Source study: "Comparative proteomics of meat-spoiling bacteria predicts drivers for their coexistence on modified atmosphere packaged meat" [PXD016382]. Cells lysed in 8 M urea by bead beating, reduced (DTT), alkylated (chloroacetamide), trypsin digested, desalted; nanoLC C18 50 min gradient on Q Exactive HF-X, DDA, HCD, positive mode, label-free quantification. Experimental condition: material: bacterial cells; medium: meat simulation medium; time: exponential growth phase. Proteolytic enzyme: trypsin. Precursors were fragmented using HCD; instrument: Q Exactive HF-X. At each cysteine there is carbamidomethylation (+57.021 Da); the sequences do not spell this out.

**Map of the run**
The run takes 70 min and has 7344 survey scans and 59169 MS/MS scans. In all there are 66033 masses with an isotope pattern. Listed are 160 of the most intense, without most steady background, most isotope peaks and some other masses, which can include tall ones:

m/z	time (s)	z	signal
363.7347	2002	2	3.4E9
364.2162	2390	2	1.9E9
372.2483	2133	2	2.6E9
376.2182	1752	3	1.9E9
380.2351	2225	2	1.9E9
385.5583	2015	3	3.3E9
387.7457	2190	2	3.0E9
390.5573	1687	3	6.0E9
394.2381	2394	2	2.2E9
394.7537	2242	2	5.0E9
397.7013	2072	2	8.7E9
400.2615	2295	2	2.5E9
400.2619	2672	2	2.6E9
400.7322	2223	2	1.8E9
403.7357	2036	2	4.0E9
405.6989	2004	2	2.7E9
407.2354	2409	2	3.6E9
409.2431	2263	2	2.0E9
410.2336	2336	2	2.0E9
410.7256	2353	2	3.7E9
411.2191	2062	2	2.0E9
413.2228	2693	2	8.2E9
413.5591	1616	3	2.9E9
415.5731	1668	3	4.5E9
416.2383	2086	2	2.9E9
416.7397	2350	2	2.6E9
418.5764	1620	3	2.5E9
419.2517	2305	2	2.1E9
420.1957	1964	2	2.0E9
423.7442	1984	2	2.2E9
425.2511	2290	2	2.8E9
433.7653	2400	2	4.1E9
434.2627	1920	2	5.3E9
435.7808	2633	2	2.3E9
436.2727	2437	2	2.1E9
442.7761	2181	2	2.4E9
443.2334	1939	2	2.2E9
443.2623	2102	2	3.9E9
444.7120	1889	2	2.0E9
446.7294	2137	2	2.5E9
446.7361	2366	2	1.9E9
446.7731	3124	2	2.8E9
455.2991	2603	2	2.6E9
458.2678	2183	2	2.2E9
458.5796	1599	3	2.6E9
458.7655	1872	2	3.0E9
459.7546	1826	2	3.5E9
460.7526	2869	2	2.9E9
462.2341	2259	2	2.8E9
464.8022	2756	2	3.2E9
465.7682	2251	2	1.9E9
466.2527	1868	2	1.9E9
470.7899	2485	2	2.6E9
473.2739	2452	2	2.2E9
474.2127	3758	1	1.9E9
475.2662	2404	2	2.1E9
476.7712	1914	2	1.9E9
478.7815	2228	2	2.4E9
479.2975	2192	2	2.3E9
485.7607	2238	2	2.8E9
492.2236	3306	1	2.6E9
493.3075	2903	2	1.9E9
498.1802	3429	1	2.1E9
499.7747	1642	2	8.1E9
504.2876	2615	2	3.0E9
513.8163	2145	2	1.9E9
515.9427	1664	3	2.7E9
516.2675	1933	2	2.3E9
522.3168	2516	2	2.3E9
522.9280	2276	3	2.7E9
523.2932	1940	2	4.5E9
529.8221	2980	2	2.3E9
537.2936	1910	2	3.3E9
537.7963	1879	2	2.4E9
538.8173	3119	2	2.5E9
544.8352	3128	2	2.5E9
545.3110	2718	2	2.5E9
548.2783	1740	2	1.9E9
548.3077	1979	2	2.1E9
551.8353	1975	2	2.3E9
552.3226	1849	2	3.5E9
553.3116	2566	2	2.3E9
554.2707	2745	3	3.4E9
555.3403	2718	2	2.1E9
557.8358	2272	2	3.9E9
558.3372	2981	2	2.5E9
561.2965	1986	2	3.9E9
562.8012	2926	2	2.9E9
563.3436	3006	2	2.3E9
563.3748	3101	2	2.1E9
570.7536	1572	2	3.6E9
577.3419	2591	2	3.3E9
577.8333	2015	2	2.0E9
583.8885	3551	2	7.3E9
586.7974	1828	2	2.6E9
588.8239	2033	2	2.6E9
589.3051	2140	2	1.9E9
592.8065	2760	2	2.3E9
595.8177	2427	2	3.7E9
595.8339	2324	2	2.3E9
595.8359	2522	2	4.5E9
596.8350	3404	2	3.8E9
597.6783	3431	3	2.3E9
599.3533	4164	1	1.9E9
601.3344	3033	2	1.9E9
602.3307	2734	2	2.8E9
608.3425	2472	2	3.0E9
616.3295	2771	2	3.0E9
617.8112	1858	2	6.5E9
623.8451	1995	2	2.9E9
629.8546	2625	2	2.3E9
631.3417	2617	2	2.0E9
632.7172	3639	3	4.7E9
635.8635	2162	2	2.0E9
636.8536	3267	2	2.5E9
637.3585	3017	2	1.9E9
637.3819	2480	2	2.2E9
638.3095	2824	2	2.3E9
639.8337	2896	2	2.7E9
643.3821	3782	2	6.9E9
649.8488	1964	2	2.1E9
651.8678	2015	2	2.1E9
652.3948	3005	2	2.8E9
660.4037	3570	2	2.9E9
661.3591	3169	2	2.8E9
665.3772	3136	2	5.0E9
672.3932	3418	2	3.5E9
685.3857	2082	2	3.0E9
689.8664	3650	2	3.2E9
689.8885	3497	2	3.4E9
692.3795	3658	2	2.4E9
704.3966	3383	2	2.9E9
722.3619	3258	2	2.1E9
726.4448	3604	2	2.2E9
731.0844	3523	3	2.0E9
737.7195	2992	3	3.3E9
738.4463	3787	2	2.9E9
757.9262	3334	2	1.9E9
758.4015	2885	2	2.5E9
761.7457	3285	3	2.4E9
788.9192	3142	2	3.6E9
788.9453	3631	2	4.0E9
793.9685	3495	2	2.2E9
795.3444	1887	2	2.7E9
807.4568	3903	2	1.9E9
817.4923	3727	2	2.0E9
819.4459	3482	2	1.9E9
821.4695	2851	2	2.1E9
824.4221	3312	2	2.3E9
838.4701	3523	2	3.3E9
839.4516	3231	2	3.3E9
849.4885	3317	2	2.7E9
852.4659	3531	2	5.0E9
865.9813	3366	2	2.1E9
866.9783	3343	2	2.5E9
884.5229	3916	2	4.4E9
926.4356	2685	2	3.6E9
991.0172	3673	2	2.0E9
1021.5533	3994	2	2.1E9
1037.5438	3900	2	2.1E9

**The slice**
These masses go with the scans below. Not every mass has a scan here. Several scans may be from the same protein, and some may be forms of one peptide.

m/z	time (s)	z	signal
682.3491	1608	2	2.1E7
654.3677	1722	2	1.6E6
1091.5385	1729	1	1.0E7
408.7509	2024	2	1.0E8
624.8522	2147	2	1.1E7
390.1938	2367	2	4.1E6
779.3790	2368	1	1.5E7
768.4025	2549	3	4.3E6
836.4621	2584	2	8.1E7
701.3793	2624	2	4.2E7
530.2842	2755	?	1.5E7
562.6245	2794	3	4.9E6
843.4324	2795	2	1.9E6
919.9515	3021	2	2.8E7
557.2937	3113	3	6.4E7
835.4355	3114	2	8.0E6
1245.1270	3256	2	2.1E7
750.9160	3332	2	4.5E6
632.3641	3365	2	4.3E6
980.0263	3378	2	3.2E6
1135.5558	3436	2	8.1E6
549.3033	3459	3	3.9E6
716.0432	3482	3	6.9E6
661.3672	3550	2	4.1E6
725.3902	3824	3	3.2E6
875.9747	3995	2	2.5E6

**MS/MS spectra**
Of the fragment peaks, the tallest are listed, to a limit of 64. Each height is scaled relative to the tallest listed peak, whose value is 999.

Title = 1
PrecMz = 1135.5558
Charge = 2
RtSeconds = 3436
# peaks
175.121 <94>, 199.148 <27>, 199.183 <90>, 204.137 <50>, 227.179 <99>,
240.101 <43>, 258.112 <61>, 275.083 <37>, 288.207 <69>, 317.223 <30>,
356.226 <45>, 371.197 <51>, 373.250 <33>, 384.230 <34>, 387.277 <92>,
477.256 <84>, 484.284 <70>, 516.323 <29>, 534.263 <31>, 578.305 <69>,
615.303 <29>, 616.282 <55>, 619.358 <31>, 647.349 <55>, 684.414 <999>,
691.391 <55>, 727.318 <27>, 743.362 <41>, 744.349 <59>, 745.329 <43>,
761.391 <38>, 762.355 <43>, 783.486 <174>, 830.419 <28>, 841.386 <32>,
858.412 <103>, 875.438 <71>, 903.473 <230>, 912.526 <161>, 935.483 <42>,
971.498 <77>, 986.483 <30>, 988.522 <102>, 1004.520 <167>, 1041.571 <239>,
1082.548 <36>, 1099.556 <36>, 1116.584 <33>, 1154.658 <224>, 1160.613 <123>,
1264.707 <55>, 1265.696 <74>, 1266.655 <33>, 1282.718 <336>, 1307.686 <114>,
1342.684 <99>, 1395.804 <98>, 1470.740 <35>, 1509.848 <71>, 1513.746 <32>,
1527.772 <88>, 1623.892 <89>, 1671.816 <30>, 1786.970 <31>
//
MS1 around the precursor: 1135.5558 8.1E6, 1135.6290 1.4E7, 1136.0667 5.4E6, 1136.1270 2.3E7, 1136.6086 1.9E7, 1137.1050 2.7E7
Fragment matches: [(204.14, "y2 +GK"), (317.22, "y3 +L"), (477.26, "y4 +C"), (578.31, "y5 +T"), (691.39, "y6 +L"), (903.47, "y8 +PD"), (1004.52, "y9 +T"), (1160.61, "y11 +GV"), (1307.69, "y12 +F"), (1470.74, "y13 +Y"), (1527.77, "y14 +G"), (384.23, "b4"), (615.30, "b6 +CA"), (743.36, "b7 +Q")]
Matches:
1. VGINCAQGYFGVTPDLTCLGK: 90%
From: Glutamate-1-semialdehyde 2,1-aminomutase (hemL, A0A1D2KDS5)

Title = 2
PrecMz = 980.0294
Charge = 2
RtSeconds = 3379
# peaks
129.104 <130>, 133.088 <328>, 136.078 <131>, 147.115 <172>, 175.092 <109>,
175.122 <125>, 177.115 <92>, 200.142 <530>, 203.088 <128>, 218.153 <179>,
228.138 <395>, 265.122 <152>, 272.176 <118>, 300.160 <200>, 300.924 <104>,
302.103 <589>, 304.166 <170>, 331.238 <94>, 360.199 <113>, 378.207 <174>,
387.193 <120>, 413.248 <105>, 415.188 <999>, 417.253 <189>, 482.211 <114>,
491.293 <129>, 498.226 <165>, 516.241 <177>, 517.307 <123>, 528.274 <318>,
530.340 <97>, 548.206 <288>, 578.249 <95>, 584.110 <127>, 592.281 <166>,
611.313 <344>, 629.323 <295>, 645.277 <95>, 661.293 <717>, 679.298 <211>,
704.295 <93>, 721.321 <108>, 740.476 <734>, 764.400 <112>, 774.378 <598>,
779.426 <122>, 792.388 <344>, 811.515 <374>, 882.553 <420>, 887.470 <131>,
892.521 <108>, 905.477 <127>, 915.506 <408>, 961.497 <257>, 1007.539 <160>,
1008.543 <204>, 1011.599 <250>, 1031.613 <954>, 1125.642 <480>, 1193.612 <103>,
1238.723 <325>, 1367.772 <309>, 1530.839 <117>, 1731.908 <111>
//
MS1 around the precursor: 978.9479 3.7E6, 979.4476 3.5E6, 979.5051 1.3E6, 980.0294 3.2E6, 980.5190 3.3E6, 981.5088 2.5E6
Fragment matches: [(175.12, "y1 +R"), (304.17, "y2 +E"), (417.25, "y3 +I"), (530.34, "y4 +L"), (740.48, "y6 +PL"), (811.52, "y7 +A"), (882.55, "y8 +A"), (1011.60, "y9 +E"), (1125.64, "y10 +N"), (1238.72, "y11 +L"), (1367.77, "y12 +E"), (1530.84, "y13 +Y"), (1731.91, "y15 +SN"), (228.14, "b2 +NI"), (592.28, "b5 +SNY"), (721.32, "b6 +E"), (704.30, "b6-NH3"), (200.14, "a2"), (136.08, "imm. Y")]
Matches:
1. NISNYELNEAAPLLIER: 99%
From: histidine kinase (BTBSAS_10265, A0A2X0QCL4)

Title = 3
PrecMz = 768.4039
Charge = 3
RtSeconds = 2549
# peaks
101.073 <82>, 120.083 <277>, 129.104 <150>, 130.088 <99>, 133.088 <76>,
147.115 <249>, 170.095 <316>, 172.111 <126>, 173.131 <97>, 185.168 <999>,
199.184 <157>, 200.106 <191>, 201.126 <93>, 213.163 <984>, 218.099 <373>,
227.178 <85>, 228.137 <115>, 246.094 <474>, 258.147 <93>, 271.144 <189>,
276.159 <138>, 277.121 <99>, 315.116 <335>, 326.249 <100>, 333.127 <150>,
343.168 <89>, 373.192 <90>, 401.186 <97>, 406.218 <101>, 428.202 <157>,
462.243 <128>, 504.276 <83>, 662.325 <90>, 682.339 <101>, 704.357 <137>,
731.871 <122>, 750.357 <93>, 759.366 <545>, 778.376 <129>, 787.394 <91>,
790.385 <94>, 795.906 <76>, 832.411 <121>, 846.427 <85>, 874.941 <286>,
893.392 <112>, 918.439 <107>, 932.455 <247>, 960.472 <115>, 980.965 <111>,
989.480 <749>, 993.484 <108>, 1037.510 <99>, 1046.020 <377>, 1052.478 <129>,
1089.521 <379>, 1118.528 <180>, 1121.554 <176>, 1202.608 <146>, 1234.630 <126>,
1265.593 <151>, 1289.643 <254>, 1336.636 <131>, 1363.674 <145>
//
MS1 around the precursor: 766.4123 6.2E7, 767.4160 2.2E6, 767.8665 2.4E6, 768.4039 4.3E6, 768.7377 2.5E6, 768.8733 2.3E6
Fragment matches: [(147.12, "y1 +K"), (406.22, "y3 +MQ"), (993.48, "y8"), (1234.63, "y10 +LQ"), (1363.67, "y11 +E"), (682.34, "y11^2"), (731.87, "y12^2 +V"), (795.91, "y13^2 +Q"), (846.43, "y14^2 +T"), (874.94, "y15^2 +G"), (932.46, "y16^2 +D"), (989.48, "y17^2 +N"), (1046.02, "y18^2 +L"), (213.16, "b2 +VL"), (326.25, "b3 +L"), (129.10, "y1-H2O"), (130.09, "y1-NH3"), (258.15, "y2-NH3"), (787.39, "y13-NH3^2"), (980.97, "y17-NH3^2"), (1037.51, "y18-NH3^2"), (185.17, "a2"), (199.18, "internal LL-CO"), (227.18, "internal LL"), (228.14, "internal LN"), (343.17, "internal LND"), (101.07, "imm. Q")]
Matches:
1. VLLNDGTQVELQNTKEDMQK: 99%
From: ABC transporter ATP-binding protein (BTBSAS_90116, A0A1D2LPR8)
Further peaks fit a co-eluting peptide: NMSIEQQAEEVEK/2 at m/z 767.87, with b2 246.09, y2 276.16, b3 333.13, y4 504.28, y6 704.36, y8 960.47, y9 1089.52, y10 1202.61, y11 1289.64

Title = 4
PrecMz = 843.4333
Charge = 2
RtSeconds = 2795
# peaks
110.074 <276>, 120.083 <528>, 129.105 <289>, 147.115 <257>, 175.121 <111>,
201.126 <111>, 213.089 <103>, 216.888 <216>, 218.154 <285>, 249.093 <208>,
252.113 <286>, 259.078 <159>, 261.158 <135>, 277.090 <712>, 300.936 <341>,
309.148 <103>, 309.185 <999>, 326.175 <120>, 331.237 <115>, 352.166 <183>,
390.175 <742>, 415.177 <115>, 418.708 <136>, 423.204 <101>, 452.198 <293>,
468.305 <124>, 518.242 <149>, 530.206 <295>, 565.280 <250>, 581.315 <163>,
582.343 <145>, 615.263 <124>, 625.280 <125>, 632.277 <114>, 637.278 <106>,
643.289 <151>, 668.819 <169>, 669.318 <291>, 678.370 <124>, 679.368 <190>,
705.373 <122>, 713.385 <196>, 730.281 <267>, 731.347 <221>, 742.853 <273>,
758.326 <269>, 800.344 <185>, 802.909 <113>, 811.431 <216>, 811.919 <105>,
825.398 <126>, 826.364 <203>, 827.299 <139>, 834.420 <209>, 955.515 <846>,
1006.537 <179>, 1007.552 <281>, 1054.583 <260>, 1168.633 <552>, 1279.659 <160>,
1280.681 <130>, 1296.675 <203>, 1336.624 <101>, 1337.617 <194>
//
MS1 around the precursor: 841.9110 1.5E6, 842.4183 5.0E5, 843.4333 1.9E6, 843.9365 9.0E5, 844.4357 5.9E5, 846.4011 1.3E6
Fragment matches: [(147.12, "y1 +K"), (218.15, "y2 +A"), (331.24, "y3 +I"), (468.31, "y4 +H"), (582.34, "y5 +N"), (713.39, "y6 +M"), (955.52, "y8 +LE"), (1054.58, "y9 +V"), (1168.63, "y10 +N"), (1296.68, "y11 +Q"), (277.09, "b2 +M[Oxidation]E"), (390.18, "b3 +L"), (518.24, "b4 +Q"), (632.28, "b5 +N"), (731.35, "b6 +V"), (129.11, "y1-H2O"), (201.13, "y2-NH3"), (825.40, "y7-NH3"), (1279.66, "y11-NH3"), (213.09, "b2-CH4SO"), (259.08, "b2-H2O"), (326.18, "b3-CH4SO"), (615.26, "b5-NH3"), (1337.62, "b11-H2O"), (669.32, "b11-H2O^2"), (249.09, "a2"), (811.43, "precursor-CH4SO^2"), (834.42, "precursor-H2O^2"), (252.11, "internal NH"), (110.07, "imm. H")]
Matches:
1. M[Oxidation]ELQNVLEMNHIAK: 99%
From: ABC transporter ATP-binding protein (BTBSAS_90116, A0A1D2LPR8)

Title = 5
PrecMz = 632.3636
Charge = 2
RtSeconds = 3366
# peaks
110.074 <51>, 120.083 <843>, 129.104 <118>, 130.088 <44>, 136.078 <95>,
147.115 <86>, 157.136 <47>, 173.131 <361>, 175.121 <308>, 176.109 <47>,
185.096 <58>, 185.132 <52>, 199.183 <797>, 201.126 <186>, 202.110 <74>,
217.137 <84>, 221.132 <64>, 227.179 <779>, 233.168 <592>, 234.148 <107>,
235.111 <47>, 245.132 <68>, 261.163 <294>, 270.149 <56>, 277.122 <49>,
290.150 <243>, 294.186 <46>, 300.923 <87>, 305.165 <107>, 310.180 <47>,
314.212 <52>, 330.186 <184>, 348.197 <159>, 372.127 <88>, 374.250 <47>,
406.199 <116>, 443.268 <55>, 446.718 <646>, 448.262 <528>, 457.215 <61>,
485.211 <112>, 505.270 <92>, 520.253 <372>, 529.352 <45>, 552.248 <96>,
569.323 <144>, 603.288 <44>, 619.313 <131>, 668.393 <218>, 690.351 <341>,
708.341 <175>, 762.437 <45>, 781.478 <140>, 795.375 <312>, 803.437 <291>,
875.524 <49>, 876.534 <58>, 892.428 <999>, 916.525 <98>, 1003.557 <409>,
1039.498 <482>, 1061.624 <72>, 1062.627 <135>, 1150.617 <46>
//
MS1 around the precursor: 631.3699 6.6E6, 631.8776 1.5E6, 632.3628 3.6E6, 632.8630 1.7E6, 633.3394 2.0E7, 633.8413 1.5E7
Fragment matches: [(147.12, "y1 +K"), (234.15, "y2 +S"), (406.20, "y4 +GD"), (505.27, "y5 +V"), (619.31, "y6 +N"), (690.35, "y7 +A"), (803.44, "y8 +L"), (916.53, "y9 +L"), (1003.56, "y10 +S"), (1150.62, "y11 +F"), (261.16, "b2 +LF"), (348.20, "b3 +S"), (129.10, "y1-H2O"), (130.09, "y1-NH3"), (330.19, "b3-H2O"), (443.27, "b4-H2O"), (233.17, "a2"), (314.21, "internal SLL"), (120.08, "imm. F")]
Matches:
1. LFSLLANVGDSK: 90%
From: O-acetylhomoserine aminocarboxypropyltransferase/cysteine synthase (CNY62_09595, A0A1D2LVP4)
Further peaks fit a co-eluting peptide: IIFPSGVFDDR/2 at m/z 633.34, with y1 175.12, b2 227.18, y2 290.15, b3 374.25, y4 552.25, y6 708.34, y7 795.38, y8 892.43, y9 1039.50

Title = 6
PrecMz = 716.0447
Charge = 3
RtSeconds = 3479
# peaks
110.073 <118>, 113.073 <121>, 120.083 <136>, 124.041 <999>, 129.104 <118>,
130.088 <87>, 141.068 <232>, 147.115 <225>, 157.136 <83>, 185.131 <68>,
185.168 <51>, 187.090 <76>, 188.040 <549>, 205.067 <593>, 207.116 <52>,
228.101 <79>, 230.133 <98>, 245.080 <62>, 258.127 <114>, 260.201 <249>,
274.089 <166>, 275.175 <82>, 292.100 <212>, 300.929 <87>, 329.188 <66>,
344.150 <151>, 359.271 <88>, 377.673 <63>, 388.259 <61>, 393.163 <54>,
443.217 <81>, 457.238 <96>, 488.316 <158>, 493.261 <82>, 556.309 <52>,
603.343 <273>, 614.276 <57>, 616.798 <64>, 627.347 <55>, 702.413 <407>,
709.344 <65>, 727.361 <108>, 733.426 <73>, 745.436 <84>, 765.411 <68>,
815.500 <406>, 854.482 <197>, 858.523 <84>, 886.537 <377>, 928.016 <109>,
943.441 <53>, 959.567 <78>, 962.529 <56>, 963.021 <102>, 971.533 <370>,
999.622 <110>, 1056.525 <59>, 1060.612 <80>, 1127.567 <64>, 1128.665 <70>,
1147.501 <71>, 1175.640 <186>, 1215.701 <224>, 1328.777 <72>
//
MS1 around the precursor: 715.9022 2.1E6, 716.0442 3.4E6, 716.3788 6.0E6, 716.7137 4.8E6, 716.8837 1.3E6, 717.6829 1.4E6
Fragment matches: [(147.12, "y1 +K"), (260.20, "y2 +I"), (359.27, "y3 +V"), (488.32, "y4 +E"), (603.34, "y5 +D"), (702.41, "y6 +V"), (815.50, "y7 +L"), (886.54, "y8 +A"), (999.62, "y9 +L"), (1128.67, "y10 +E"), (1215.70, "y11 +S"), (1328.78, "y12 +L"), (733.43, "y13^2 +H"), (854.48, "y16^2 +GAN"), (928.02, "y17^2 +F"), (971.53, "y18^2 +S"), (205.07, "b2 +GM[Oxidation]"), (292.10, "b3 +S"), (1147.50, "b11"), (129.10, "y1-H2O"), (130.09, "y1-NH3"), (962.53, "y18-H2O^2"), (963.02, "y18-NH3^2"), (141.07, "b2-CH4SO"), (228.10, "b3-CH4SO"), (274.09, "b3-H2O"), (157.14, "internal LA-CO"), (185.13, "internal LA"), (245.08, "internal DE"), (344.15, "internal VDE"), (443.22, "internal VDEV"), (457.24, "internal LVDE"), (110.07, "imm. H"), (120.08, "imm. F")]
Matches:
1. GM[Oxidation]SFGANHLSELALVDEVIK: 99%
From: Glutamate-1-semialdehyde 2,1-aminomutase (hemL, A0A1D2KDS5)

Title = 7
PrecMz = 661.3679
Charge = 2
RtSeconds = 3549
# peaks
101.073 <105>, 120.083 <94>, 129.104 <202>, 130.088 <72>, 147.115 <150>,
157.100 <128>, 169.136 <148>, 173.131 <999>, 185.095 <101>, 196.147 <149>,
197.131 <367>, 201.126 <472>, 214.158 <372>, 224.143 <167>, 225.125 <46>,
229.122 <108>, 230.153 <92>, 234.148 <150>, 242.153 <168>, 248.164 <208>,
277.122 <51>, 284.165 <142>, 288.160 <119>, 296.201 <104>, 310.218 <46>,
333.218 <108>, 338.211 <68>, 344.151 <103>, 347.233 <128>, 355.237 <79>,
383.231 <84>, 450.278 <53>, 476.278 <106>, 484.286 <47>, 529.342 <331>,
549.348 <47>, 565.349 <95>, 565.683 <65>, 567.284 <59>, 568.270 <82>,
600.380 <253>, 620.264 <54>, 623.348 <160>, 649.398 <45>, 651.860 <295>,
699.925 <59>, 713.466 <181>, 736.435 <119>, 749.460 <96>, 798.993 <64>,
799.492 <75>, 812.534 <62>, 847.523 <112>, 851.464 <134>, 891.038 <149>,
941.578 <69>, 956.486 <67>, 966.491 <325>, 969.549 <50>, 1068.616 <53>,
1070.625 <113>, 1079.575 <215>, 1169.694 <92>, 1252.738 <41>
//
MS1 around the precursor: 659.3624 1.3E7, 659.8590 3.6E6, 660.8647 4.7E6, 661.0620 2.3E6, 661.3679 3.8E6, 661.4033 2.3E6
Fragment matches: [(147.12, "y1 +K"), (248.16, "y2 +T"), (347.23, "y3 +V"), (476.28, "y4 +E"), (623.35, "y5 +F"), (736.44, "y6 +L"), (851.46, "y7 +D"), (966.49, "y8 +D"), (1079.58, "y9 +I"), (242.15, "b2 +QL"), (355.24, "b3 +I"), (129.10, "y1-H2O"), (130.09, "y1-NH3"), (230.15, "y2-H2O"), (224.14, "b2-H2O"), (225.13, "b2-NH3"), (338.21, "b3-NH3"), (567.28, "b5-H2O"), (568.27, "b5-NH3"), (956.49, "b8-H2O"), (101.07, "a1"), (214.16, "a2"), (651.86, "precursor-H2O^2"), (344.15, "internal IDD"), (120.08, "imm. F")]
Matches:
1. QLIDDLFEVTK picked at isotope +1: 99%
From: histidine kinase (BTBSAS_10265, A0A2X0QCL4)

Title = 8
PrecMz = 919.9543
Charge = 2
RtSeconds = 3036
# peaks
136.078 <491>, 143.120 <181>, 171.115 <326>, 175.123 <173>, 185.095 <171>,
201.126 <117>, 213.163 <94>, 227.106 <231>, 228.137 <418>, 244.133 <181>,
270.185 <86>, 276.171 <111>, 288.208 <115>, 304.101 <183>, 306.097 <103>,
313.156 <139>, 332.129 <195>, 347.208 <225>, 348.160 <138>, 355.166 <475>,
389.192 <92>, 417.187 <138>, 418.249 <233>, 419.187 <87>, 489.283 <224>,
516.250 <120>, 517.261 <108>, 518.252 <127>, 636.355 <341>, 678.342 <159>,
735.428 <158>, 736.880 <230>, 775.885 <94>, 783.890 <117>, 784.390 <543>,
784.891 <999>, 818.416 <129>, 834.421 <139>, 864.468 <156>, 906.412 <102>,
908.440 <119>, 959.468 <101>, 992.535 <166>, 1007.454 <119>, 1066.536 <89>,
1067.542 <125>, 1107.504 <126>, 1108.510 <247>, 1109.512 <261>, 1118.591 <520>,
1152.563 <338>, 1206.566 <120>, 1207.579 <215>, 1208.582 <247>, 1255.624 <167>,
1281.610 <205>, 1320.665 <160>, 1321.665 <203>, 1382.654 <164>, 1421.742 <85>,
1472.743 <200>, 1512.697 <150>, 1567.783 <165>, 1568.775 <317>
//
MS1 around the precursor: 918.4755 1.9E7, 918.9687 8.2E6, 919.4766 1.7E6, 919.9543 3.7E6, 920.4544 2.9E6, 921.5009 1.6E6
Fragment matches: [(678.34, "y6"), (908.44, "y8 +MV"), (1118.59, "y10 +PI"), (1472.74, "y13 +PEQ"), (736.88, "y13^2"), (818.42, "y14^2 +Y"), (244.13, "y2-H2O"), (185.10, "b2-H2O"), (348.16, "b3-H2O"), (136.08, "imm. Y")]
Matches:
1. TTYPEQPIMVTIDSDK picked at isotope +1: 70%
From: histidine kinase (BTBSAS_10265, A0A2X0QCL4), if the peptide is right

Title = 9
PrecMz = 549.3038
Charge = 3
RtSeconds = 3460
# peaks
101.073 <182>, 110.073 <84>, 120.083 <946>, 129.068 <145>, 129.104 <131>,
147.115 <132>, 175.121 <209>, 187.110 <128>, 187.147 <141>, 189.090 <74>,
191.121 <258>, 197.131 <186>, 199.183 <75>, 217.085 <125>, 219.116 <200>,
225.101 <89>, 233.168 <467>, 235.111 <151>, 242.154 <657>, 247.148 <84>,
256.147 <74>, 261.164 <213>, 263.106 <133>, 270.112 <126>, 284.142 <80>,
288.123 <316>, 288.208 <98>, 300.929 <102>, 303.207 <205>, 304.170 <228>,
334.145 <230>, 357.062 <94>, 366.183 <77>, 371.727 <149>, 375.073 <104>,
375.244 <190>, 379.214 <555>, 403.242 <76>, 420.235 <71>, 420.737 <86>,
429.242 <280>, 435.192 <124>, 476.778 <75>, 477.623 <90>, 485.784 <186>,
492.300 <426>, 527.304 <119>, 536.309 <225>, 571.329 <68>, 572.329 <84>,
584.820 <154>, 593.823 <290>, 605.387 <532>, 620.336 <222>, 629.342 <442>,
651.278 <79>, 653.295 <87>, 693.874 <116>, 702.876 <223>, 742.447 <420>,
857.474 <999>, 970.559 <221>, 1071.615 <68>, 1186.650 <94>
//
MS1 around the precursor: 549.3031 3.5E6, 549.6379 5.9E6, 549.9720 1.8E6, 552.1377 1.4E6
Fragment matches: nothing assigned
Matches: no peptide assigned

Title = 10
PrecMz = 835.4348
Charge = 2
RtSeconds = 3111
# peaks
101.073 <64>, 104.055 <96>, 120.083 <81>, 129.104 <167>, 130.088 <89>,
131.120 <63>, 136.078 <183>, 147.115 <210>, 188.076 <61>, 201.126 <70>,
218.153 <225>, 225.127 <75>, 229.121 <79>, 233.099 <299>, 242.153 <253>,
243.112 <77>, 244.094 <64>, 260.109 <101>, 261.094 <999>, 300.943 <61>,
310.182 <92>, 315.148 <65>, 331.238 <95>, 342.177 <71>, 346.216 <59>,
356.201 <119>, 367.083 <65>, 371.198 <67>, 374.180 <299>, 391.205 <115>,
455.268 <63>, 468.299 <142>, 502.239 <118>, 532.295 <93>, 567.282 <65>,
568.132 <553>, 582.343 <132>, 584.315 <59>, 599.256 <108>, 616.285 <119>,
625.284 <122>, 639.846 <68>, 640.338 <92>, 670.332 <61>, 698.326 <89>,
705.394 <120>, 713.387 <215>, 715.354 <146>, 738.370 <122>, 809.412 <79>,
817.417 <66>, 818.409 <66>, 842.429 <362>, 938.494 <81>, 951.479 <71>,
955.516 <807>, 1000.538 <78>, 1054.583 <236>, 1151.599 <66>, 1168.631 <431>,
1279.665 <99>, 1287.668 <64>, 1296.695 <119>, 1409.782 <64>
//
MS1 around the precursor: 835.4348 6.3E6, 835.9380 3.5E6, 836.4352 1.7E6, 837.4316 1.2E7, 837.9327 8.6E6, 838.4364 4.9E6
Against scan 4, the neutral mass is about 16.00 Da lighter. The peaks in common include that scan's y3, y4, y5, y6, y8, y9, y10 and y11. Moved by the same mass: scan 4's b2 to 261.09, b3 to 374.18, b4 to 502.24, b5 to 616.29, b6 to 715.35.
Fragment matches: [(147.12, "y1 +K"), (218.15, "y2 +A"), (331.24, "y3 +I"), (468.30, "y4 +H"), (582.34, "y5 +N"), (713.39, "y6 +M"), (842.43, "y7 +E"), (955.52, "y8 +L"), (1054.58, "y9 +V"), (1168.63, "y10 +N"), (1296.70, "y11 +Q"), (1409.78, "y12 +L"), (705.39, "y12^2"), (261.09, "b2 +ME"), (374.18, "b3 +L"), (502.24, "b4 +Q"), (616.29, "b5 +N"), (715.35, "b6 +V"), (129.10, "y1-H2O"), (130.09, "y1-NH3"), (201.13, "y2-NH3"), (938.49, "y8-NH3"), (1151.60, "y10-NH3"), (1279.67, "y11-NH3"), (639.85, "y11-H2O^2"), (640.34, "y11-NH3^2"), (599.26, "b5-NH3"), (698.33, "b6-NH3"), (233.10, "a2"), (242.15, "internal LQ"), (243.11, "internal QN"), (356.20, "internal LQN"), (371.20, "internal ELQ"), (455.27, "internal LQNV"), (101.07, "imm. Q"), (104.06, "imm. M")]
Matches:
1. MELQNVLEMNHIAK: 99%
From: ABC transporter ATP-binding protein (BTBSAS_90116, A0A1D2LPR8)

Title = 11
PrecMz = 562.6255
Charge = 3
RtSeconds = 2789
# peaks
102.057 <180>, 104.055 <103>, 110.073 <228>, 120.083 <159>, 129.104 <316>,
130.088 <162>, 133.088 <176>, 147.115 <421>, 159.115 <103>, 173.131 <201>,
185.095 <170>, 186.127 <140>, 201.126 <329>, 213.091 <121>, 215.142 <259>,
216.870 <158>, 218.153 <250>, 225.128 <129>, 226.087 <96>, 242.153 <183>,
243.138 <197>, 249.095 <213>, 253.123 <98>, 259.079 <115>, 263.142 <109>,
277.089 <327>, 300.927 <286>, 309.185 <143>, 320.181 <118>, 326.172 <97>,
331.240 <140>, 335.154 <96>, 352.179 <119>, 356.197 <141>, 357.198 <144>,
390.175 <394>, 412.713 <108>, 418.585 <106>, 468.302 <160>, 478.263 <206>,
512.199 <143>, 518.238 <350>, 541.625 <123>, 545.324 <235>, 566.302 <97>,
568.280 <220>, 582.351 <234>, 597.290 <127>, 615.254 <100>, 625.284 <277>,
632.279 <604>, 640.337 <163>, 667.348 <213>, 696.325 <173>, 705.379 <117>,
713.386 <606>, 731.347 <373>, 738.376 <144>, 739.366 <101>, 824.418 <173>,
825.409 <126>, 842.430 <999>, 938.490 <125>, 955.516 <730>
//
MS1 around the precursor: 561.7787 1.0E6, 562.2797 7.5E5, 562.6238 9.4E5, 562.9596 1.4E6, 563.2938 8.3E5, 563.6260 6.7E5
The same neutral mass as scan 4, in a different charge state and at about the same time. The peaks in common include scan 4's b6, y1, y2, y3, y4, y5, y6 and y8.
Fragment matches: [(147.12, "y1 +K"), (218.15, "y2 +A"), (331.24, "y3 +I"), (468.30, "y4 +H"), (582.35, "y5 +N"), (713.39, "y6 +M"), (357.20, "y6^2"), (842.43, "y7 +E"), (955.52, "y8 +L"), (478.26, "y8^2"), (277.09, "b2 +M[Oxidation]E"), (390.18, "b3 +L"), (518.24, "b4 +Q"), (632.28, "b5 +N"), (731.35, "b6 +V"), (129.10, "y1-H2O"), (130.09, "y1-NH3"), (201.13, "y2-NH3"), (824.42, "y7-H2O"), (825.41, "y7-NH3"), (412.71, "y7-H2O^2"), (938.49, "y8-NH3"), (640.34, "y11-NH3^2"), (213.09, "b2-CH4SO"), (259.08, "b2-H2O"), (568.28, "b5-CH4SO"), (615.25, "b5-NH3"), (667.35, "b6-CH4SO"), (249.10, "a2"), (215.14, "internal EL-CO"), (225.13, "internal EL-H2O"), (242.15, "internal LQ"), (243.14, "internal EL"), (356.20, "internal LQN"), (512.20, "internal EMNH"), (102.06, "imm. E"), (104.06, "imm. M"), (110.07, "imm. H")]
Matches:
1. M[Oxidation]ELQNVLEMNHIAK: 99%
From: ABC transporter ATP-binding protein (BTBSAS_90116, A0A1D2LPR8)

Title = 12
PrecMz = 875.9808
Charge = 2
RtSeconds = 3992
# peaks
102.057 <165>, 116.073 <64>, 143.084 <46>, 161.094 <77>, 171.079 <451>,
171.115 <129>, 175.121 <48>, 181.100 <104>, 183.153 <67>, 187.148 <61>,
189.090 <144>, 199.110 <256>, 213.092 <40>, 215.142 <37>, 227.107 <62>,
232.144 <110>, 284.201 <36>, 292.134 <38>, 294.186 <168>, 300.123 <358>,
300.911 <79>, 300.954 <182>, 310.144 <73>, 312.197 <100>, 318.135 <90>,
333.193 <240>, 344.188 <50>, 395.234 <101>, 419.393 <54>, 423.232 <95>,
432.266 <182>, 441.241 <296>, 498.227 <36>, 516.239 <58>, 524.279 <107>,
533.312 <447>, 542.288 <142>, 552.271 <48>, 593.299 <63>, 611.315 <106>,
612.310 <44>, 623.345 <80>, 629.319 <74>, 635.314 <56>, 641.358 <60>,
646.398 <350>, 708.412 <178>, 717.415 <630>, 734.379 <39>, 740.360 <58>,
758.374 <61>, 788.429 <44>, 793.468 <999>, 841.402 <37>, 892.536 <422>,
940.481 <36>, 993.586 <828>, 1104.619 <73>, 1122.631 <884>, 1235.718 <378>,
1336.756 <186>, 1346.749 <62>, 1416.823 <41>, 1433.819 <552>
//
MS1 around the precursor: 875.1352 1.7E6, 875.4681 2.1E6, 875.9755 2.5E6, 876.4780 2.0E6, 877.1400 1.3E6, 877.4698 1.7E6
Fragment matches: [(175.12, "y1 +R"), (232.14, "y2 +G"), (333.19, "y3 +T"), (432.27, "y4 +V"), (533.31, "y5 +T"), (646.40, "y6 +L"), (793.47, "y7 +F"), (892.54, "y8 +V"), (993.59, "y9 +T"), (1122.63, "y10 +E"), (1235.72, "y11 +L"), (1336.76, "y12 +T"), (1433.82, "y13 +P"), (717.42, "y13^2"), (189.09, "b2 +ST"), (318.14, "b3 +E"), (516.24, "b5 +PT"), (629.32, "b6 +L"), (758.37, "b7 +E"), (1104.62, "y10-H2O"), (708.41, "y13-H2O^2"), (171.08, "b2-H2O"), (300.12, "b3-H2O"), (498.23, "b5-H2O"), (611.32, "b6-H2O"), (740.36, "b7-H2O"), (841.40, "b8-H2O"), (940.48, "b9-H2O"), (161.09, "a2"), (171.12, "internal PT-CO"), (181.10, "internal PT-H2O"), (187.15, "internal TL-CO"), (199.11, "internal PT"), (215.14, "internal TL"), (227.11, "internal EP"), (294.19, "internal PTL-H2O"), (312.20, "internal PTL"), (344.19, "internal TLE"), (441.24, "internal EPTL"), (542.29, "internal PTLET"), (641.36, "internal PTLETV"), (102.06, "imm. E")]
Matches:
1. STEPTLETVFLTVTGR: 99%
From: ABC transporter ATP-binding protein (BTBSAS_90116, A0A1D2LPR8)

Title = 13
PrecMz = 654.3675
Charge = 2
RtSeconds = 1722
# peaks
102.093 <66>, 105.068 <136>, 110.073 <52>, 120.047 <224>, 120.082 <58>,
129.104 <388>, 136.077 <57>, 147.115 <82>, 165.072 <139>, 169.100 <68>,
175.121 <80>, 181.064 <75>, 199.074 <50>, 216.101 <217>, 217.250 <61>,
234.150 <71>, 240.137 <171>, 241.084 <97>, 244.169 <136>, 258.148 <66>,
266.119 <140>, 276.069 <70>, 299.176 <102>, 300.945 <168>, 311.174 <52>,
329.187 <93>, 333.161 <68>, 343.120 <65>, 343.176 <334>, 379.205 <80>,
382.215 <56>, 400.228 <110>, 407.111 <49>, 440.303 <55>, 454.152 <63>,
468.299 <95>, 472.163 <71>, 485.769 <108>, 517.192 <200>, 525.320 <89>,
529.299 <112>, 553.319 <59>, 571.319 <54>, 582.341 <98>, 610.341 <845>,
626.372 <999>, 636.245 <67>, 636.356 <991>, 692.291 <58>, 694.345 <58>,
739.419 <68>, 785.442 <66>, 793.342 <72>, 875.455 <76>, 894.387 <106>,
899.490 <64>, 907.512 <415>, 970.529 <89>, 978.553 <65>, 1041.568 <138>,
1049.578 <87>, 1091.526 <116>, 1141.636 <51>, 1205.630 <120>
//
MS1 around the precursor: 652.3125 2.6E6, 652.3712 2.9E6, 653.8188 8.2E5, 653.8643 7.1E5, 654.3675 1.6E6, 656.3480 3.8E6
Fragment matches: nothing assigned
Matches: unassigned

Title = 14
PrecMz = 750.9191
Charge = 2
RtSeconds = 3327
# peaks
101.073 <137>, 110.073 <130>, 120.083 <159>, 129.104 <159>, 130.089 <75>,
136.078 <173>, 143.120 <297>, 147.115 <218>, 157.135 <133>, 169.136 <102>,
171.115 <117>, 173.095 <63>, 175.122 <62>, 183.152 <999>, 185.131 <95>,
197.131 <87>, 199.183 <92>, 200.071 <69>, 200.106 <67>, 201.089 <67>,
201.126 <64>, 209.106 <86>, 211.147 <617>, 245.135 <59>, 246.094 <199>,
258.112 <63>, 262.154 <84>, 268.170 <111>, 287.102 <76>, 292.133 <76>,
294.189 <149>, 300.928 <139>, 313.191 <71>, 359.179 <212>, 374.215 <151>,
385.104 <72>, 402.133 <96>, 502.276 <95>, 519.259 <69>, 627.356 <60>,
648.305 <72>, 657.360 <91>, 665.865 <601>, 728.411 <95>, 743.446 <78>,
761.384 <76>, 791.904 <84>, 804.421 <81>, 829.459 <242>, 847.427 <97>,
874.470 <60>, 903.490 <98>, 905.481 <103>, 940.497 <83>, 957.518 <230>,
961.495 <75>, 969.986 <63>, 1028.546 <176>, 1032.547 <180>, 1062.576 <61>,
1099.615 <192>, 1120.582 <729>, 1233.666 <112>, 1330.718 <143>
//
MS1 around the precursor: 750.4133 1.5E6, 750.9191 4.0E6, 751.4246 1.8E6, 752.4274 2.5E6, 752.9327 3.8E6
Fragment matches: [(147.12, "y1 +K"), (294.19, "y2 +F"), (627.36, "y5 +SFV"), (728.41, "y6 +T"), (829.46, "y7 +T"), (957.52, "y8 +Q"), (1120.58, "y9 +Y"), (1233.67, "y10 +I"), (1330.72, "y11 +P"), (665.87, "y11^2"), (171.12, "b2 +AV"), (268.17, "b3 +P"), (874.47, "b8"), (129.10, "y1-H2O"), (130.09, "y1-NH3"), (940.50, "y8-NH3"), (657.36, "y11-NH3^2"), (143.12, "a2"), (374.22, "internal PIY"), (502.28, "internal PIYQ"), (101.07, "imm. Q"), (120.08, "imm. F"), (136.08, "imm. Y")]
Matches:
1. AVPIYQTTSFVFK: 99%
From: O-acetylhomoserine aminocarboxypropyltransferase/cysteine synthase (CNY62_09595, A0A1D2LVP4)

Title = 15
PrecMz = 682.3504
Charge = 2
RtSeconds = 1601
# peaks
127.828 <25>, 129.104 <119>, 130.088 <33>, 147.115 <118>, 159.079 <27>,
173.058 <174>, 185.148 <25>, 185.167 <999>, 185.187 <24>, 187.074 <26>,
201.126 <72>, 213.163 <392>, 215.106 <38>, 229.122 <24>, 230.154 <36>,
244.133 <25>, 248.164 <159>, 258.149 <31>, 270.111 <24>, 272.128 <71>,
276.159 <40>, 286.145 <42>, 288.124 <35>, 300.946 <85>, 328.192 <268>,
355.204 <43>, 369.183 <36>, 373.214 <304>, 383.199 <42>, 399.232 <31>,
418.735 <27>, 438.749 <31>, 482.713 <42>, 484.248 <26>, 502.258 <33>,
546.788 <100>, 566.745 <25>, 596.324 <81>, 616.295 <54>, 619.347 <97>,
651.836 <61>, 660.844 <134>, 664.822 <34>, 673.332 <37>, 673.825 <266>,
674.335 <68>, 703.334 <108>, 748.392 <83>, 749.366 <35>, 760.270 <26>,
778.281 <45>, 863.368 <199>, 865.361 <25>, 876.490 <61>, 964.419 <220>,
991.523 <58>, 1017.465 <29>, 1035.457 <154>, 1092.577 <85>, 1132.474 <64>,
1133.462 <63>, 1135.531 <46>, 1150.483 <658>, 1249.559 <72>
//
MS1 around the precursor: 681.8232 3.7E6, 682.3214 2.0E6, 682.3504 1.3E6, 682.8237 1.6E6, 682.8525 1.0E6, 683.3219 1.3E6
Fragment matches: [(147.12, "y1 +K"), (248.16, "y2 +T"), (619.35, "y6"), (748.39, "y7 +E"), (876.49, "y8 +K"), (438.75, "y8^2"), (991.52, "y9 +D"), (1092.58, "y10 +T"), (546.79, "y10^2"), (596.32, "y11^2 +V"), (173.06, "b1 +[Carbamyl]-E"), (272.13, "b2 +V"), (616.30, "b5 +TDK"), (1017.47, "b9"), (129.10, "y1-H2O"), (130.09, "y1-NH3"), (230.15, "y2-H2O"), (244.13, "a2")]
Matches:
1. [Carbamyl]-EVTDKEGNTVTK: 90%
From: Large ribosomal subunit protein bL17 (rplQ, A0A1D2LJE7)

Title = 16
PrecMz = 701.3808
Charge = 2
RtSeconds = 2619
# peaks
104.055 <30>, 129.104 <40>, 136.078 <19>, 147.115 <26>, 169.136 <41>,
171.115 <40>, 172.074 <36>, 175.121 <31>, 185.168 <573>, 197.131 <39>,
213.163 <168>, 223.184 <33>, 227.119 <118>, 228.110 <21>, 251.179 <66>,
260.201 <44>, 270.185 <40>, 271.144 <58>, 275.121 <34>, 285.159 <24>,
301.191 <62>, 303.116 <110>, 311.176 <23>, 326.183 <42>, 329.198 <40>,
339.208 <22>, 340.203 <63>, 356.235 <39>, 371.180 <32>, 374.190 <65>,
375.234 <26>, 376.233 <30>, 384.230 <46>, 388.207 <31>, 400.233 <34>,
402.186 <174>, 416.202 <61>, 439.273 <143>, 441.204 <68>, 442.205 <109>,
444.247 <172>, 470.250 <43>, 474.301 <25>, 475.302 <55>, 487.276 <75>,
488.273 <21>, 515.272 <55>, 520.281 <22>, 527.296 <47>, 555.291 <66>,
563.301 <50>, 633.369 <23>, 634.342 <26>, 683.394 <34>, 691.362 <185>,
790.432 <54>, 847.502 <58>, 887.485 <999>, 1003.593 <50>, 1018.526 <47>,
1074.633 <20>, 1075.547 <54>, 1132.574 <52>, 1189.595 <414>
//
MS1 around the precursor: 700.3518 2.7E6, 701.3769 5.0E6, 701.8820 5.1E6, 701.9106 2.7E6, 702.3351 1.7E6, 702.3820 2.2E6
Fragment matches: [(175.12, "y1 +R"), (329.20, "y3 +GP"), (400.23, "y4 +A"), (563.30, "y5 +Y"), (634.34, "y6 +A"), (691.36, "y7 +G"), (790.43, "y8 +V"), (887.49, "y9 +P"), (444.25, "y9^2"), (1018.53, "y10 +M"), (1075.55, "y11 +G"), (1132.57, "y12 +G"), (1189.60, "y13 +G"), (213.16, "b2 +VI"), (270.19, "b3 +G"), (384.23, "b5 +GG"), (515.27, "b6 +M"), (185.17, "a2"), (356.24, "a5"), (487.28, "a6"), (169.14, "internal PV-CO"), (172.07, "internal GGG"), (197.13, "internal PV"), (285.16, "internal IGGG"), (303.12, "internal GGGM"), (104.06, "imm. M"), (136.08, "imm. Y")]
Matches:
1. VIGGGMPVGAYAGPR: 99%
From: Glutamate-1-semialdehyde 2,1-aminomutase (hemL, A0A1D2KDS5)
Further peaks fit a co-eluting peptide: IGASAGVTIIAGGTSK/2 at m/z 701.91, with y1 147.12, b2 171.12, y6 520.28, y7 633.37, y9 847.50, y11 1003.59, y12 1074.63

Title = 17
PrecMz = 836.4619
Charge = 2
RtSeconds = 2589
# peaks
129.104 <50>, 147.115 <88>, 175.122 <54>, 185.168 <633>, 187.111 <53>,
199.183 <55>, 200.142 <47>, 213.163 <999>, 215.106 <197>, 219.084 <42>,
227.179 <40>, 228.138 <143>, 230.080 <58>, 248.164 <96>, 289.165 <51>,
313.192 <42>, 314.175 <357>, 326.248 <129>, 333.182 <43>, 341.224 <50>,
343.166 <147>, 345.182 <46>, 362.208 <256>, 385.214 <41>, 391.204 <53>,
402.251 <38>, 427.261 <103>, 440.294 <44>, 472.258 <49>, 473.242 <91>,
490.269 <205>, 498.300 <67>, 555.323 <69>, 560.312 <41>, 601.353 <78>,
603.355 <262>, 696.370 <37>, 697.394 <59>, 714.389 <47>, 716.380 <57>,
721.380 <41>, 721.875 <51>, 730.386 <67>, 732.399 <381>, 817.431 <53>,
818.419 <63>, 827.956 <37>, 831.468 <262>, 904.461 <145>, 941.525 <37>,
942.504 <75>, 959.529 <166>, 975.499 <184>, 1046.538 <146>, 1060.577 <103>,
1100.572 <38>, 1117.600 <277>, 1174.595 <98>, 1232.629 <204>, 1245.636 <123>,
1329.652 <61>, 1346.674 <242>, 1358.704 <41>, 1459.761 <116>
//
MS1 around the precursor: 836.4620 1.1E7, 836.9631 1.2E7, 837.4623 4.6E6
Compared with scan 3, the neutral mass is about 631.28 Da lighter. Recurring here: that scan's b2, b3 and y1. Shifted by that mass, divided by the ion's charge: that scan's y8 to 362.21 (y3 here), y10 to 603.36 (y5 here), y11 to 732.40 (y6 here), y18^2 to 730.39 (y13^2 here).
Fragment matches: [(147.12, "y1 +K"), (248.16, "y2 +T"), (362.21, "y3 +N"), (490.27, "y4 +Q"), (603.36, "y5 +L"), (732.40, "y6 +E"), (831.47, "y7 +V"), (959.53, "y8 +Q"), (1060.58, "y9 +T"), (1117.60, "y10 +G"), (1232.63, "y11 +D"), (1346.67, "y12 +N"), (1459.76, "y13 +L"), (730.39, "y13^2"), (213.16, "b2 +VL"), (326.25, "b3 +L"), (440.29, "b4 +N"), (555.32, "b5 +D"), (129.10, "y1-H2O"), (345.18, "y3-NH3"), (472.26, "y4-H2O"), (473.24, "y4-NH3"), (714.39, "y6-H2O"), (941.53, "y8-H2O"), (942.50, "y8-NH3"), (1100.57, "y10-NH3"), (1329.65, "y12-NH3"), (721.38, "y13-H2O^2"), (721.88, "y13-NH3^2"), (696.37, "b7-NH3"), (185.17, "a2"), (199.18, "internal LL-CO"), (200.14, "internal LN-CO"), (227.18, "internal LL"), (228.14, "internal LN"), (230.08, "internal ND"), (341.22, "internal LLN"), (343.17, "internal LND")]
Matches:
1. VLLNDGTQVELQNTK: 99%
From: ABC transporter ATP-binding protein (BTBSAS_90116, A0A1D2LPR8)
Further peaks fit a co-eluting peptide: DVVIAQAASTDAQINR/2 at m/z 836.45, with y1 175.12, b2 215.11, y2 289.17, b3 314.18, y3 402.25, b4 427.26, b5 498.30, y5 601.35, b7 697.39, y6 716.38, y7 817.43, y8 904.46, y9 975.50, y10 1046.54, y11 1174.60, y12 1245.64

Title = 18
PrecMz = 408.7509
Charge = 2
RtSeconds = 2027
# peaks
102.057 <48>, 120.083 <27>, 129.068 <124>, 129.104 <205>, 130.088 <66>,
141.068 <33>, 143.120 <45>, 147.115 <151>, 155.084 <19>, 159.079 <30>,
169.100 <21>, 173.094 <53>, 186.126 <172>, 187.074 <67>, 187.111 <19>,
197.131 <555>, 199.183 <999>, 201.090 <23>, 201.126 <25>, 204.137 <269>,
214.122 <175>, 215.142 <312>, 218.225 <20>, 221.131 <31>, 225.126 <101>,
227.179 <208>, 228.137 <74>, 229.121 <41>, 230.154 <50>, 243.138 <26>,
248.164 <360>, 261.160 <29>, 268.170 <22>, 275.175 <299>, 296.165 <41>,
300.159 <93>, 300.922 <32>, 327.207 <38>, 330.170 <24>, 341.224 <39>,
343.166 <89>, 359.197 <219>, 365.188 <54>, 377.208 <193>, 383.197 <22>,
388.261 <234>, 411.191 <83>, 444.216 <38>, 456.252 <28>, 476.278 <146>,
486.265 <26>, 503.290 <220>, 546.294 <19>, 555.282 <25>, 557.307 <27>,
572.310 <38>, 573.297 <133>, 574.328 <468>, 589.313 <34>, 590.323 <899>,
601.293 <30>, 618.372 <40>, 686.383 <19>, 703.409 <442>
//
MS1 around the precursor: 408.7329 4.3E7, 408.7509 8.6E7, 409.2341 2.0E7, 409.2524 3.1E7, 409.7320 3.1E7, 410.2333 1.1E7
Fragment matches: [(147.12, "y1 +K"), (248.16, "y2 +T"), (377.21, "y3 +E"), (476.28, "y4 +V"), (590.32, "y5 +N"), (703.41, "y6 +L"), (227.18, "b2 +LL"), (341.22, "b3 +N"), (129.10, "y1-H2O"), (130.09, "y1-NH3"), (230.15, "y2-H2O"), (359.20, "y3-H2O"), (572.31, "y5-H2O"), (573.30, "y5-NH3"), (686.38, "y6-NH3"), (199.18, "a2"), (186.13, "internal NV-CO"), (201.13, "internal VE-CO"), (214.12, "internal NV"), (228.14, "internal LN"), (229.12, "internal VE"), (327.21, "internal LNV"), (330.17, "internal VET"), (343.17, "internal NVE"), (444.22, "internal NVET"), (456.25, "internal LNVE"), (102.06, "imm. E")]
Matches:
1. LLNVETK: 98%
From: ABC transporter ATP-binding protein (BTBSAS_90116, A0A1D2LPR8)

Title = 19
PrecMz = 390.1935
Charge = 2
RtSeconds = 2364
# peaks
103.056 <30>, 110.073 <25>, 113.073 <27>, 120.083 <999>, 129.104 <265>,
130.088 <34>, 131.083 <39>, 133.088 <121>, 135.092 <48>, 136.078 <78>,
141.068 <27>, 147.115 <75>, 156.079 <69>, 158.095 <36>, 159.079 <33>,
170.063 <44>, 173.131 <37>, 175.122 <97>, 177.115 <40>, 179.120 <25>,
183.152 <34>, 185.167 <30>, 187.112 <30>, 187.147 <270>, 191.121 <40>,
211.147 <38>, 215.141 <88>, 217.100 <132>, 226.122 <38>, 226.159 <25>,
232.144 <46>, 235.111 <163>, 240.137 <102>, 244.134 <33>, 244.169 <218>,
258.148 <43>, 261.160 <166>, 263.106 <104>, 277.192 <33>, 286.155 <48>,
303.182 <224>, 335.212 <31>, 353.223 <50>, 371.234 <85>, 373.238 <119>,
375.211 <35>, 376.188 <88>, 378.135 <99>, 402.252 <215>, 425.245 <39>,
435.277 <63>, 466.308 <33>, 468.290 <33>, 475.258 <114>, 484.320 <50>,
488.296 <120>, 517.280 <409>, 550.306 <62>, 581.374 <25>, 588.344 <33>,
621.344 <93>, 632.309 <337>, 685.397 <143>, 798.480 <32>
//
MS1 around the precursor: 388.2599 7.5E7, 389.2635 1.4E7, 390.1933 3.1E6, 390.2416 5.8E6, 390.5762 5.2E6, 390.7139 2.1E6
Fragment matches: [(175.12, "y1 +R"), (232.14, "y2 +G"), (303.18, "y3 +A"), (402.25, "y4 +V"), (517.28, "y5 +D"), (632.31, "y6 +D"), (263.11, "b2 +FD"), (378.14, "b3 +D"), (158.10, "y1-NH3"), (286.16, "y3-NH3"), (235.11, "a2"), (120.08, "imm. F")]
Matches:
1. FDDVAGR: 99%
From: Large ribosomal subunit protein bL17 (rplQ, A0A1D2LJE7)

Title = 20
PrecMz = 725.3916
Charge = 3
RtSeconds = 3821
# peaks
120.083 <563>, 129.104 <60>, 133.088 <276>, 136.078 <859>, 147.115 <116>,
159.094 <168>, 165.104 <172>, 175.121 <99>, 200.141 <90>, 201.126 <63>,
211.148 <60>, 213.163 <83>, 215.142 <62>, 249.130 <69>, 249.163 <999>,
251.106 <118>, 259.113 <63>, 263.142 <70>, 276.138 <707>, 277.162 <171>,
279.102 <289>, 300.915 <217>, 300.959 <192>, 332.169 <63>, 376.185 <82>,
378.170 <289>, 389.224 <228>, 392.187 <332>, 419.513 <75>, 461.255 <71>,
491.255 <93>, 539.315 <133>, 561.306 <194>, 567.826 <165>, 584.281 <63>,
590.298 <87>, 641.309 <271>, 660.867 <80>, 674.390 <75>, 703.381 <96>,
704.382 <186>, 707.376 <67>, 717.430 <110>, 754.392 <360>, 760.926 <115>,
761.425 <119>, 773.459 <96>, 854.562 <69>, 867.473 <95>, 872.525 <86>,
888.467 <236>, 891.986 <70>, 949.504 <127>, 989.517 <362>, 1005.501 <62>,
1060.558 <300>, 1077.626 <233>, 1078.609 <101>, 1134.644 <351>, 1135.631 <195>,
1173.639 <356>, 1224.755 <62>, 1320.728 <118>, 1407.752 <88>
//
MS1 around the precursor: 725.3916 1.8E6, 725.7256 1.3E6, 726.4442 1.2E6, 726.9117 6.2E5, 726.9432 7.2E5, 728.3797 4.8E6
Fragment matches: [(147.12, "y1 +K"), (376.19, "y3 +ND"), (584.28, "y5 +HA"), (641.31, "y6 +G"), (754.39, "y7 +L"), (867.47, "y8 +I"), (1077.63, "y10 +PL"), (539.32, "y10^2"), (1134.64, "y11 +G"), (567.83, "y11^2"), (1320.73, "y12 +W"), (660.87, "y12^2"), (1407.75, "y13 +S"), (704.38, "y13^2"), (760.93, "y14^2 +L"), (891.99, "y16^2 +YV"), (949.50, "y17^2 +D"), (277.16, "b2 +YI"), (392.19, "b3 +D"), (129.10, "y1-H2O"), (249.16, "a2"), (201.13, "internal LS"), (211.15, "internal PL"), (213.16, "internal VL"), (251.11, "internal DY-CO"), (263.14, "internal YV"), (279.10, "internal DY"), (378.17, "internal DYV"), (491.26, "internal IDYV"), (136.08, "imm. Y"), (159.09, "imm. W"), (761.43, "y14^2 iso1")]
Matches:
1. YIDYVLSWGPLILGHANDK: 99%
From: Glutamate-1-semialdehyde 2,1-aminomutase (hemL, A0A1D2KDS5)

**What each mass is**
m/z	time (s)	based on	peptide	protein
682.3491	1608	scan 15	[Carbamyl]-EVTDKEGNTVTK	rplQ
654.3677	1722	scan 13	unassigned	-
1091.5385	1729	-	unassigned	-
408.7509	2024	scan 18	LLNVETK	ABC transporter ATP-binding protein (A0A1D2LPR8)
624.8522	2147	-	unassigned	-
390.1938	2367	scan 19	FDDVAGR	rplQ
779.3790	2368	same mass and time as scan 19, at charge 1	FDDVAGR	rplQ
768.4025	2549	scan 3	VLLNDGTQVELQNTKEDMQK	ABC transporter ATP-binding protein (A0A1D2LPR8)
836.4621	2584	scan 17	VLLNDGTQVELQNTK	ABC transporter ATP-binding protein (A0A1D2LPR8)
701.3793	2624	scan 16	VIGGGMPVGAYAGPR	hemL
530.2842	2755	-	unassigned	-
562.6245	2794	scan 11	M[Oxidation]ELQNVLEMNHIAK	ABC transporter ATP-binding protein (A0A1D2LPR8)
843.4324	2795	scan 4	M[Oxidation]ELQNVLEMNHIAK	ABC transporter ATP-binding protein (A0A1D2LPR8)
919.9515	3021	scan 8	TTYPEQPIMVTIDSDK picked at isotope +1 (uncertain)	histidine kinase (A0A2X0QCL4), if the peptide is right
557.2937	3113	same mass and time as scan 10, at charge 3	MELQNVLEMNHIAK	ABC transporter ATP-binding protein (A0A1D2LPR8)
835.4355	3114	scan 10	MELQNVLEMNHIAK	ABC transporter ATP-binding protein (A0A1D2LPR8)
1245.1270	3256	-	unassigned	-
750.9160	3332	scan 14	AVPIYQTTSFVFK	O-acetylhomoserine aminocarboxypropyltransferase/cysteine synthase (A0A1D2LVP4)
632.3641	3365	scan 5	LFSLLANVGDSK	O-acetylhomoserine aminocarboxypropyltransferase/cysteine synthase (A0A1D2LVP4)
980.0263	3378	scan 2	NISNYELNEAAPLLIER	histidine kinase (A0A2X0QCL4)
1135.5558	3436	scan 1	VGINCAQGYFGVTPDLTCLGK	hemL
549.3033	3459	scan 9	unassigned	-
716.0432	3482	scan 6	GM[Oxidation]SFGANHLSELALVDEVIK	hemL
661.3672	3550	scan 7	QLIDDLFEVTK picked at isotope +1	histidine kinase (A0A2X0QCL4)
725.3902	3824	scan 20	YIDYVLSWGPLILGHANDK	hemL
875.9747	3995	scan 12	STEPTLETVFLTVTGR	ABC transporter ATP-binding protein (A0A1D2LPR8)

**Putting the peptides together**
- Scans 1, 6, 16 and 20: 4 peptides of Glutamate-1-semialdehyde 2,1-aminomutase (hemL, A0A1D2KDS5). These scans cover residues 57-75, 87-106 and 250-285 of its 437 residues.
- Scans 2 and 7: 2 peptides of histidine kinase (BTBSAS_10265, A0A2X0QCL4). These scans cover residues 548-558 and 651-667 of its 727 residues. Scan 8 may belong here too.
- Scans 3, 4, 10, 11, 12, 17 and 18: 5 peptides of ABC transporter ATP-binding protein (BTBSAS_90116, A0A1D2LPR8). These scans cover residues 1-14, 106-112, 232-251 and 266-281 of its 284 residues.
- Scans 5 and 14: 2 peptides of O-acetylhomoserine aminocarboxypropyltransferase/cysteine synthase (CNY62_09595, A0A1D2LVP4). These scans cover residues 28-40 and 364-375 of its 429 residues.
- Scans 15 and 19: 2 peptides of Large ribosomal subunit protein bL17 (rplQ, A0A1D2LJE7). These scans cover residues 77-88 and 99-105 of its 136 residues.